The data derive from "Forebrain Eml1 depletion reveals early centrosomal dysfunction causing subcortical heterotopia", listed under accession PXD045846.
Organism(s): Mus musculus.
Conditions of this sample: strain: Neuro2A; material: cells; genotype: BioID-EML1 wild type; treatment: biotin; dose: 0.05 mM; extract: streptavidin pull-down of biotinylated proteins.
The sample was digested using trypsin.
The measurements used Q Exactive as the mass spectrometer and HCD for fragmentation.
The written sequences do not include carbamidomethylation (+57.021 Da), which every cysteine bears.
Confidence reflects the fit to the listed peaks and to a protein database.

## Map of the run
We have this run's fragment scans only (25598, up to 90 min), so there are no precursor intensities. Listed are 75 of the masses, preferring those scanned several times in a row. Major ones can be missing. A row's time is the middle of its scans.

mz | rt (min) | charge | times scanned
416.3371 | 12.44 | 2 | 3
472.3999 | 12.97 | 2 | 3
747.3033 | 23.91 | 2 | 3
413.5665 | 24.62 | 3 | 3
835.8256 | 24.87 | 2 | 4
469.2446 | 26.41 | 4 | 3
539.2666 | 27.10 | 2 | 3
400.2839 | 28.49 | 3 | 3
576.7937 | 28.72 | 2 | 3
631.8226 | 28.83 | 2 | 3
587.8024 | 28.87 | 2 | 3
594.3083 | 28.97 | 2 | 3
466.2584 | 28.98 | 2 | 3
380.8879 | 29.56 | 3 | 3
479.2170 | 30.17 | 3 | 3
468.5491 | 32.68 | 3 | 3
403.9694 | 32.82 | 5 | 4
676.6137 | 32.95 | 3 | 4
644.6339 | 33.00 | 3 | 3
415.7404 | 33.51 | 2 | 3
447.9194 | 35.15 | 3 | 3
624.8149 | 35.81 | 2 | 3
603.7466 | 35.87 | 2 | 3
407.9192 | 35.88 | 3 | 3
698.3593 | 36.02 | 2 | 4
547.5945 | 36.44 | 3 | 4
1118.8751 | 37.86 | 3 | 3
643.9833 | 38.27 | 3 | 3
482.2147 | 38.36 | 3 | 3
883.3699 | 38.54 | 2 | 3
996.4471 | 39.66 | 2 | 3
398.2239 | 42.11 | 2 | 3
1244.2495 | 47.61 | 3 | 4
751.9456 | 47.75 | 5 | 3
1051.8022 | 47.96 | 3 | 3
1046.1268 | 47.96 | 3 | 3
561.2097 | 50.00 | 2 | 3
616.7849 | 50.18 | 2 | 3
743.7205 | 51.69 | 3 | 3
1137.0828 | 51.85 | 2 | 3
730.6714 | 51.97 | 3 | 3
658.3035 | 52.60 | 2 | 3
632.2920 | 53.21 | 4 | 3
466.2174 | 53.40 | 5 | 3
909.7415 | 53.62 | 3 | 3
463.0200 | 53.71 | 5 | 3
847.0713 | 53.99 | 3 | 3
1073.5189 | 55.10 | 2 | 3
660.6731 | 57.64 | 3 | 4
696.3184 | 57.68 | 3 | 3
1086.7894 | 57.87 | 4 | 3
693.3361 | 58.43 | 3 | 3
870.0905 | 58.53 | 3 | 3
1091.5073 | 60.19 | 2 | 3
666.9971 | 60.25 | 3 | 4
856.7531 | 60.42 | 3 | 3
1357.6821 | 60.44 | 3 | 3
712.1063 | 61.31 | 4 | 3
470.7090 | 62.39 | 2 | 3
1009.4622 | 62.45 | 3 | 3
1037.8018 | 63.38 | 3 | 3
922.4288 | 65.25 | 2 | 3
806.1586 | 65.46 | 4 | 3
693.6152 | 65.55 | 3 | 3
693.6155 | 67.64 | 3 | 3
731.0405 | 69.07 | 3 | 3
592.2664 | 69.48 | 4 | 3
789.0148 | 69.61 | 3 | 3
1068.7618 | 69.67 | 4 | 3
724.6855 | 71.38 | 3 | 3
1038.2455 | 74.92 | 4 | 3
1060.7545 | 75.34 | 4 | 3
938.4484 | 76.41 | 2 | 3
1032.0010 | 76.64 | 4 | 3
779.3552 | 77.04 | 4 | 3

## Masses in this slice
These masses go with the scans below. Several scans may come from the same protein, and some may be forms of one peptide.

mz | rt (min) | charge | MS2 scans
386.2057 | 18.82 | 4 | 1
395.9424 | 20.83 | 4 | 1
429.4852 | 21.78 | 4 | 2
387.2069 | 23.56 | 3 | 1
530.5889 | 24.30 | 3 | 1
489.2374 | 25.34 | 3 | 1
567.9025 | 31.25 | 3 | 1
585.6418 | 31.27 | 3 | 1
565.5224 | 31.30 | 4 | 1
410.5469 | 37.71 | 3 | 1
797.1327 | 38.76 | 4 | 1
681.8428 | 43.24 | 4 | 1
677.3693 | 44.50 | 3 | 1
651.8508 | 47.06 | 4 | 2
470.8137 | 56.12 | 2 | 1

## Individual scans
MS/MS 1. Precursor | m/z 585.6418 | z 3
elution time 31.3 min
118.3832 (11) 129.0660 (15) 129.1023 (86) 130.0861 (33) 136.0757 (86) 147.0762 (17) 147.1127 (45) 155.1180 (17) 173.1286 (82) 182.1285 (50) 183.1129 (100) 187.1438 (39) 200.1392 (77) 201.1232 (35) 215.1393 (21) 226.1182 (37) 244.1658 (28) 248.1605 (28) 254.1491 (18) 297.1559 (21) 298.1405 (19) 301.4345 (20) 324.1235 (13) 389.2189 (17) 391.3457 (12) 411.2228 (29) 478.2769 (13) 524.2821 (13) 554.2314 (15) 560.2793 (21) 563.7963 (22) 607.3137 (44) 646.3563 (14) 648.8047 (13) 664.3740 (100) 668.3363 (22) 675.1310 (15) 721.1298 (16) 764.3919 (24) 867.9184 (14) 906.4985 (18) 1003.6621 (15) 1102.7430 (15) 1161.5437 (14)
Interpreted peaks: none
Peptide call: unidentified

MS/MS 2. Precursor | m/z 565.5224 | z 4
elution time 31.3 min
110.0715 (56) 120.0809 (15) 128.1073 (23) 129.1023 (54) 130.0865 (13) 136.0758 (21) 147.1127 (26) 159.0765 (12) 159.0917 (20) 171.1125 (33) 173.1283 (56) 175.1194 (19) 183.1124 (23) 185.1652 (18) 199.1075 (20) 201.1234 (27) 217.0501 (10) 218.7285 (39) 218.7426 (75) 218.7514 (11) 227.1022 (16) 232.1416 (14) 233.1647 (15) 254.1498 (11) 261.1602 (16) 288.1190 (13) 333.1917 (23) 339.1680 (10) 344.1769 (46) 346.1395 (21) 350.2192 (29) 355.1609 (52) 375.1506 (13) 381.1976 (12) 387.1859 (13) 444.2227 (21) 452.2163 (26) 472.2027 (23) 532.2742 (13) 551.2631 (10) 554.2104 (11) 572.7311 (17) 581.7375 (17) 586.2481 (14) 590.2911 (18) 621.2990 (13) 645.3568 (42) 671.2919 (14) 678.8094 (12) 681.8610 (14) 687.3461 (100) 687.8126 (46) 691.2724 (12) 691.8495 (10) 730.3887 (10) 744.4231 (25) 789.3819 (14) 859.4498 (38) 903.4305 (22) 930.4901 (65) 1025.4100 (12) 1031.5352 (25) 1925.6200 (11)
Interpreted peaks:
| m/z | ion |
|---|---|
| 110.0715 | immonium H |
| 129.1023 | y1-H2O |
| 130.0865 | y1-NH3 |
| 147.1127 | y1 |
| 159.0917 | immonium W |
| 185.1652 | a2 |
| 333.1917 | y2 |
| 344.1769 | y5^2 |
| 350.2192 | b3 |
| 355.1609 | internal-PEQ |
| 375.1506 | internal-TGTD |
| 444.2227 | y3-NH3 |
| 452.2163 | b8^2 |
| 472.2027 | internal-PTGTD |
| 551.2631 | b10^2 |
| 590.2911 | y4 |
| 621.2990 | b12-H2O^2 |
| 678.8094 | b13-H2O^2 |
| 687.3461 | y5 |
| 687.8126 | b13^2 |
| 789.3819 | b7 |
| 903.4305 | b8 |
Peptide call: VLHACAHNPTGTDPTPEQWK
Confidence in the match: 90%

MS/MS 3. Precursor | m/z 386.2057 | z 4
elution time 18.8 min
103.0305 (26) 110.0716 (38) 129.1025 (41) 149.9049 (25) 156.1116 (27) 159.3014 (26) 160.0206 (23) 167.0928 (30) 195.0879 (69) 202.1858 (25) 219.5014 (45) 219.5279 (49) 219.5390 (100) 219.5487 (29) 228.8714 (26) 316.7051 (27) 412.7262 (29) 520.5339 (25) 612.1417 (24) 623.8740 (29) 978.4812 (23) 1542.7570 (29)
Interpreted peaks: none
Peptide call: not identified

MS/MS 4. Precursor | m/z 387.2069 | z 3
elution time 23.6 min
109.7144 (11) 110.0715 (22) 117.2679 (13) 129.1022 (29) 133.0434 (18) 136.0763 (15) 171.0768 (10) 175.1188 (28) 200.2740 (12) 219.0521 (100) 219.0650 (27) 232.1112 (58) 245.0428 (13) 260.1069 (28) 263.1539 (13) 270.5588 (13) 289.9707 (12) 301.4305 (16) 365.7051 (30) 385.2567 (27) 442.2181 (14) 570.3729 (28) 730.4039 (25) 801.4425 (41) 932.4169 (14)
Interpreted peaks:
| m/z | ion |
|---|---|
| 133.0434 | immonium C(cam) |
| 175.1188 | y1 |
| 232.1112 | a2 |
| 260.1069 | b2 |
| 365.7051 | y6^2 |
| 385.2567 | y3 |
| 570.3729 | y5 |
| 730.4039 | y6 |
| 801.4425 | y7 |
Peptide call: VCVACGKPIR
Confidence in the match: 99%

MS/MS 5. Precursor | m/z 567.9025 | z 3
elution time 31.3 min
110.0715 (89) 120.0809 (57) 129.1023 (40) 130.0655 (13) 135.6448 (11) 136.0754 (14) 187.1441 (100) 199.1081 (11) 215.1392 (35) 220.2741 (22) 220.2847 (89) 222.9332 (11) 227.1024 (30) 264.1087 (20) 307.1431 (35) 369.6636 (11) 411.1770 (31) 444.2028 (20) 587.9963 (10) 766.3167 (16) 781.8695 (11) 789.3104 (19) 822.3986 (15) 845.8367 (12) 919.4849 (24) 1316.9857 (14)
Interpreted peaks:
| m/z | ion |
|---|---|
| 110.0715 | immonium H |
| 120.0809 | immonium F |
| 129.1023 | y1-H2O |
| 307.1431 | y2 |
| 411.1770 | b3 |
| 444.2028 | y3 |
| 766.3167 | b6 |
| 789.3104 | y6 |
Peptide call: SWHPEEFNCAHCK
Confidence in the match: 90%

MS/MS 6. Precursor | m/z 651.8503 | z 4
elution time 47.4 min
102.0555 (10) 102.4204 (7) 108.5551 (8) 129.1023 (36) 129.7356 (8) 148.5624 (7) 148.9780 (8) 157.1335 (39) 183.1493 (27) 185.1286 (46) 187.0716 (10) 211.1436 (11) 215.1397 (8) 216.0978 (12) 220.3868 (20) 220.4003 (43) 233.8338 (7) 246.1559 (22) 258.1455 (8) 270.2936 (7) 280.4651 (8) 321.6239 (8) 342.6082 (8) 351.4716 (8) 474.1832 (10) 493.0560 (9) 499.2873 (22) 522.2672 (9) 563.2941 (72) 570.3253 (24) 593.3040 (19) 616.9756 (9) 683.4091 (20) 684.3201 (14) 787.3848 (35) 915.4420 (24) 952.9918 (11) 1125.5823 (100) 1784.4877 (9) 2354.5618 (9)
Interpreted peaks:
| m/z | ion |
|---|---|
| 102.0555 | immonium E |
| 157.1335 | a2 |
| 183.1493 | internal-IP-CO |
| 185.1286 | b2 |
| 187.0716 | internal-GE |
| 211.1436 | internal-IP |
| 216.0978 | internal-SQ |
| 246.1559 | y2 |
| 258.1455 | internal-EK |
| 474.1832 | internal-SQEE |
| 522.2672 | y4 |
| 563.2941 | y10^2 |
| 570.3253 | b6 |
| 593.3040 | y5 |
| 683.4091 | b7 |
| 684.3201 | internal-PLSQEE |
| 787.3848 | y7 |
| 915.4420 | y8 |
| 1125.5823 | y10 |
Peptide call: IAAGEKIPLSQEEIPLQGHAFEAR
Confidence in the match: 90%

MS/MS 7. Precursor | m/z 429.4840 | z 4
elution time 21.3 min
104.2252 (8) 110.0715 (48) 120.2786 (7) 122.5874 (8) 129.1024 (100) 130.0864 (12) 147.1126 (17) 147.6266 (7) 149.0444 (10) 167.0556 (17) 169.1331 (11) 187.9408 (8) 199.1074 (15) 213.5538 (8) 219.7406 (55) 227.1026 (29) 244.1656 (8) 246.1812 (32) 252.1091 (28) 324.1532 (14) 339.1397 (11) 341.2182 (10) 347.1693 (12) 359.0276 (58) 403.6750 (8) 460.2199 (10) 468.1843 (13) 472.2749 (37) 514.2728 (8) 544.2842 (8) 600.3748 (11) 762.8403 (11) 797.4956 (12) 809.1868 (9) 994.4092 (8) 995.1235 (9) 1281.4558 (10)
Interpreted peaks:
| m/z | ion |
|---|---|
| 110.0715 | immonium H |
| 129.1024 | y1-H2O |
| 130.0864 | y1-NH3 |
| 147.1126 | y1 |
| 246.1812 | y2 |
| 252.1091 | b2 |
| 324.1532 | internal-PPE |
| 339.1397 | b3 |
| 341.2182 | y6-H2O^2 |
| 347.1693 | b6^2 |
| 460.2199 | b8^2 |
| 468.1843 | b4 |
| 472.2749 | y4 |
| 600.3748 | y5 |
Peptide call: HNSEKPPEPVKPEVK
Confidence in the match: 99%

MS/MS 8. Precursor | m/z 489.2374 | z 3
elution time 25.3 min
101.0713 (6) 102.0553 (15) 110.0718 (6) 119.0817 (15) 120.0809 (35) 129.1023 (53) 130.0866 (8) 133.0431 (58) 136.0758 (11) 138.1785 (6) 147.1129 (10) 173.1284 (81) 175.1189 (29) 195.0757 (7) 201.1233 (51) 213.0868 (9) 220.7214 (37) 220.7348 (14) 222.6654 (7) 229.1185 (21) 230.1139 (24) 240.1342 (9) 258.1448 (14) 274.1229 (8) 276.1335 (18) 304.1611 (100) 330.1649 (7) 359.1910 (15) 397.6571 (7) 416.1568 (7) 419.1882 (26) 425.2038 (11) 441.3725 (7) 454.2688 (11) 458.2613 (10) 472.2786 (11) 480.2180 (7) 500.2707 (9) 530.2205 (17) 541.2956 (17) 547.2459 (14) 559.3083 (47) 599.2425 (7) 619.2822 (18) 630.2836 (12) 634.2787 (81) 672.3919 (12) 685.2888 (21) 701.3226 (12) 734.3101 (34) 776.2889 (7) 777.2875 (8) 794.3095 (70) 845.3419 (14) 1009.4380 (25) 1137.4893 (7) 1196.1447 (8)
Interpreted peaks:
| m/z | ion |
|---|---|
| 101.0713 | immonium Q |
| 102.0553 | immonium E |
| 133.0431 | immonium C(cam) |
| 173.1284 | a2 |
| 175.1189 | y1 |
| 201.1233 | b2 |
| 240.1342 | internal-KE-H2O |
| 258.1448 | internal-KE |
| 274.1229 | internal-IC |
| 304.1611 | y2 |
| 359.1910 | internal-KET |
| 397.6571 | y6^2 |
| 419.1882 | y3 |
| 458.2613 | b4 |
| 472.2786 | internal-IKET |
| 530.2205 | y4-NH3 |
| 541.2956 | b5-H2O |
| 547.2459 | y4 |
| 559.3083 | b5 |
| 634.2787 | y5 |
| 672.3919 | b6 |
| 777.2875 | y6-NH3 |
| 794.3095 | y6 |
| 1137.4893 | y9 |
Peptide call: SIKETICSQDER
Confidence in the match: 99%

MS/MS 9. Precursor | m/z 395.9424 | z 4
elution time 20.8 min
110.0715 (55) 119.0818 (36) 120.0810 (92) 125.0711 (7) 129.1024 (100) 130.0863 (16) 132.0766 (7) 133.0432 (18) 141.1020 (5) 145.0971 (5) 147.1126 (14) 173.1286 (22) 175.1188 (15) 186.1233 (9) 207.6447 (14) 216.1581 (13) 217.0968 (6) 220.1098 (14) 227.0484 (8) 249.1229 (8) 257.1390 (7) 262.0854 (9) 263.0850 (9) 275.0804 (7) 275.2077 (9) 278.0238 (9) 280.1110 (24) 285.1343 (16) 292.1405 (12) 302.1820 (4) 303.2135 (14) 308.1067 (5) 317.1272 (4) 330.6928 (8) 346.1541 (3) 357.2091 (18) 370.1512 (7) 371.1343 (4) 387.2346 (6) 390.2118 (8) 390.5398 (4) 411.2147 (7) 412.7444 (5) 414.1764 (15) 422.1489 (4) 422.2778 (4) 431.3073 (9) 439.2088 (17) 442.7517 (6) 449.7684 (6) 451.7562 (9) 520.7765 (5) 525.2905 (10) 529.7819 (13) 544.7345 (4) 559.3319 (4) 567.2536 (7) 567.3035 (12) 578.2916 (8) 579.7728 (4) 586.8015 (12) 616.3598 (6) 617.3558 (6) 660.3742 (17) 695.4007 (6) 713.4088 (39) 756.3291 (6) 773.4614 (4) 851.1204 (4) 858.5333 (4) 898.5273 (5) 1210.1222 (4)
Interpreted peaks:
| m/z | ion |
|---|---|
| 110.0715 | immonium H |
| 120.0810 | immonium F |
| 129.1024 | y1-H2O |
| 130.0863 | y1-NH3 |
| 133.0432 | immonium C(cam) |
| 147.1126 | y1 |
| 262.0854 | b2 |
| 275.2077 | y2 |
| 292.1405 | internal-PGH |
| 346.1541 | internal-CGK |
| 357.2091 | y6^2 |
| 412.7444 | y7-NH3^2 |
| 422.1489 | internal-CFN |
| 422.2778 | y3 |
| 439.2088 | internal-PGHF |
| 449.7684 | y8^2 |
| 529.7819 | y9^2 |
| 559.3319 | y4 |
| 567.3035 | internal-PGHFK |
| 578.2916 | y10-NH3^2 |
| 586.8015 | y10^2 |
| 616.3598 | y5 |
| 713.4088 | y6 |
| 898.5273 | y8 |
Peptide call: TCFNCGKPGHFKK
Confidence in the match: 99%

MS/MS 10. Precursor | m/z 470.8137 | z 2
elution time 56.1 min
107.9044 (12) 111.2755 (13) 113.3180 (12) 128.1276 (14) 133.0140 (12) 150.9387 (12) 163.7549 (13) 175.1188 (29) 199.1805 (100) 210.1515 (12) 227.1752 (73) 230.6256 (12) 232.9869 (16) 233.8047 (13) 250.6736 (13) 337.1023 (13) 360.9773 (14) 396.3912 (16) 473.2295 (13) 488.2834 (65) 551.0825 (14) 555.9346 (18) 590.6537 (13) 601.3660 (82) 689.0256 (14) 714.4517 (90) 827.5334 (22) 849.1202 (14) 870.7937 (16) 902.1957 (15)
Interpreted peaks:
| m/z | ion |
|---|---|
| 175.1188 | y1 |
| 199.1805 | a2 |
| 227.1752 | b2 |
| 488.2834 | y4 |
| 601.3660 | y5 |
| 714.4517 | y6 |
| 827.5334 | y7 |
Peptide call: LLILALER
Confidence in the match: 90%

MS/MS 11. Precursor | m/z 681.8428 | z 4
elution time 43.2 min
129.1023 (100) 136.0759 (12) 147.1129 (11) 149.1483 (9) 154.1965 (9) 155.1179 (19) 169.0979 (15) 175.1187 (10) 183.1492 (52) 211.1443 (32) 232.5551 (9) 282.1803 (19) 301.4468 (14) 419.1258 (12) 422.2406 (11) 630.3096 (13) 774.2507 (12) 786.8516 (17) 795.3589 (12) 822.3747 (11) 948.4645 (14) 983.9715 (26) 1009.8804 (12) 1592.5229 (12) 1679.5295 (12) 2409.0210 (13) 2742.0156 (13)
Interpreted peaks: none
Peptide call: no peptide assigned

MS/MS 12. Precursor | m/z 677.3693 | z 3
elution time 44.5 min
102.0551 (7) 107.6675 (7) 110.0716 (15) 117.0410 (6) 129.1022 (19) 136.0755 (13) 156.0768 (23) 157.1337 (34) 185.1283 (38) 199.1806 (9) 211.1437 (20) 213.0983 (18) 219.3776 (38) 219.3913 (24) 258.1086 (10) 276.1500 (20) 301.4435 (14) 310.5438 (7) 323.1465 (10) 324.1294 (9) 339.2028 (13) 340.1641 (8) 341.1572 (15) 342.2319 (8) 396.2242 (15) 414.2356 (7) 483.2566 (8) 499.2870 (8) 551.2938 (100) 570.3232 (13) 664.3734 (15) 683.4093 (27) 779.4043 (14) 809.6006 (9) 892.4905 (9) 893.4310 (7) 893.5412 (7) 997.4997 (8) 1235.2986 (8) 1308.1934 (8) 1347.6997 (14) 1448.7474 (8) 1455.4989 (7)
Against scan 6, this peptide measures about 574.29 Da lighter. Recurring here: that scan's b2, b6 and b7. Shifted by that mass, divided by the ion's charge: that scan's y7 to 213.0983 (y2 here), y8 to 341.1572 (y3 here), y10 to 551.2938 (y5 here), y10^2 to 276.1500 (y5^2 here).
Interpreted peaks:
| m/z | ion |
|---|---|
| 102.0551 | immonium E |
| 110.0716 | immonium H |
| 156.0768 | y1 |
| 157.1337 | a2 |
| 185.1283 | b2 |
| 211.1437 | internal-IP |
| 213.0983 | y2 |
| 258.1086 | internal-QE |
| 276.1500 | y5^2 |
| 323.1465 | y3-H2O |
| 324.1294 | y3-NH3 |
| 339.2028 | internal-PLQ |
| 341.1572 | y3 |
| 396.2242 | internal-PLQG |
| 551.2938 | y5 |
| 570.3232 | b6 |
| 664.3734 | y6 |
| 683.4093 | b7 |
| 893.5412 | b9 |
| 1347.6997 | y12 |
Peptide call: IAAGEKIPLSQEEIPLQGH
Confidence in the match: 99%

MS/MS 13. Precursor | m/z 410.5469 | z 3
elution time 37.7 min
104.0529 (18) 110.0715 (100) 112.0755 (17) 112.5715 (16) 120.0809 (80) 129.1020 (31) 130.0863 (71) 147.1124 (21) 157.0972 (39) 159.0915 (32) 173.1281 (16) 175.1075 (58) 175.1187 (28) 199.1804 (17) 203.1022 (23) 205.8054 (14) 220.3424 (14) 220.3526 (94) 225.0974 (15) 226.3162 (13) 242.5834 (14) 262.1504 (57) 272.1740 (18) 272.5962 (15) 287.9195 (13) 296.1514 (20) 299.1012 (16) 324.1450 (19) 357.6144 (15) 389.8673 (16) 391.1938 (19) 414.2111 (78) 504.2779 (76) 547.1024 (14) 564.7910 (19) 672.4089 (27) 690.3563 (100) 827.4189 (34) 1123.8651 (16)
Interpreted peaks:
| m/z | ion |
|---|---|
| 110.0715 | immonium H |
| 159.0915 | immonium W |
| 175.1075 | a2 |
| 175.1187 | y1 |
| 203.1022 | b2 |
| 262.1504 | y2 |
| 296.1514 | internal-HW-CO |
| 324.1450 | internal-HW |
| 391.1938 | y3 |
| 414.2111 | y6^2 |
| 504.2779 | y4 |
| 564.7910 | y9^2 |
| 690.3563 | y5 |
| 827.4189 | y6 |
Peptide call: TTTVHWLESR
Confidence in the match: 99%

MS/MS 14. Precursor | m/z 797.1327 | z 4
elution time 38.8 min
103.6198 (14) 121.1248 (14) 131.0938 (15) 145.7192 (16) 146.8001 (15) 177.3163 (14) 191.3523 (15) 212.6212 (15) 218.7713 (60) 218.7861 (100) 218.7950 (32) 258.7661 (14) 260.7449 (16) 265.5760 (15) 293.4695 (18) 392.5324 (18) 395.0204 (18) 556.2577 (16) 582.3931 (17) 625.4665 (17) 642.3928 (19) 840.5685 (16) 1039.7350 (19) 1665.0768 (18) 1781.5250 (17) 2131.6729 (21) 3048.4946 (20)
Interpreted peaks: none
Peptide call: no confident match

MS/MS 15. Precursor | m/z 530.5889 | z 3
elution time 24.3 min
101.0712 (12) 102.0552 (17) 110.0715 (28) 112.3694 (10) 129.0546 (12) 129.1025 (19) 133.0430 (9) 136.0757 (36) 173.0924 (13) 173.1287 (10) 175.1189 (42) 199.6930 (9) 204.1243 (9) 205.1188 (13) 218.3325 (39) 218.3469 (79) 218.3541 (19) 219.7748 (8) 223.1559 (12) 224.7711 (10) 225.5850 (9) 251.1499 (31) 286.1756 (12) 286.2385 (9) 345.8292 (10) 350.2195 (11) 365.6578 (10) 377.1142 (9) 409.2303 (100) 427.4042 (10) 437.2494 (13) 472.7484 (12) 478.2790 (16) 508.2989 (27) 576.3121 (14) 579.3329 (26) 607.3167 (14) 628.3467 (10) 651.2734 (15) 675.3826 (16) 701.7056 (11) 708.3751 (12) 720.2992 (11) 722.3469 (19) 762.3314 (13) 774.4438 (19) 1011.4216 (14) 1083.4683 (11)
Interpreted peaks:
| m/z | ion |
|---|---|
| 101.0712 | immonium Q |
| 102.0552 | immonium E |
| 110.0715 | immonium H |
| 133.0430 | immonium C(cam) |
| 175.1189 | y1 |
| 205.1188 | y3^2 |
| 223.1559 | a2 |
| 251.1499 | b2 |
| 350.2195 | b3 |
| 409.2303 | y3 |
| 478.2790 | b4 |
| 508.2989 | y4 |
| 579.3329 | y5 |
| 607.3167 | b5 |
| 708.3751 | y6 |
| 722.3469 | b6 |
| 1011.4216 | b8 |
Peptide call: HLVQEDCEAVPHR
Confidence in the match: 99%

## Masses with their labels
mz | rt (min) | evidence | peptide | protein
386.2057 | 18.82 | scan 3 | no label | -
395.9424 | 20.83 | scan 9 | TCFNCGKPGHFKK | gag
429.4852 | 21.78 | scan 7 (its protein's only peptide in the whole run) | HNSEKPPEPVKPEVK | Chordc1 (rests on one peptide)
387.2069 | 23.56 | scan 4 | VCVACGKPIR | Pdlim5
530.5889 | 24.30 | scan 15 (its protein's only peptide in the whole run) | HLVQEDCEAVPHR | Prmt7 (rests on one peptide)
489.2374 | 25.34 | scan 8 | SIKETICSQDER | Coro1c
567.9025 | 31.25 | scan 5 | SWHPEEFNCAHCK | Pdlim5
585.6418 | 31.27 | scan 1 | no label | -
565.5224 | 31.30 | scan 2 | VLHACAHNPTGTDPTPEQWK | Got1
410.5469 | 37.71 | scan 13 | TTTVHWLESR | Prpf8
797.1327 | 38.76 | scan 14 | no label | -
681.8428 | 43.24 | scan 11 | no label | -
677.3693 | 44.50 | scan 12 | IAAGEKIPLSQEEIPLQGH | Mccc1
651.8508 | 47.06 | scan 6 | IAAGEKIPLSQEEIPLQGHAFEAR | Mccc1
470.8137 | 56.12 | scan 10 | LLILALER | Prpf8

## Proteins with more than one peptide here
- Scans 4 and 5: 2 peptides of PDZ and LIM domain protein 5 (Pdlim5, Q8CI51). These scans cover residues 433-445 and 499-508 of its 591 residues.
- Scans 6 and 12: 2 peptides of Methylcrotonoyl-CoA carboxylase subunit alpha, mitochondrial (Mccc1, Q99MR8). These scans cover residues 358-381 of its 717 residues.
- Scans 10 and 13: 2 peptides of Pre-mRNA-processing-splicing factor 8 (Prpf8, Q99PV0). These scans cover residues 811-820 and 838-845 of its 2335 residues.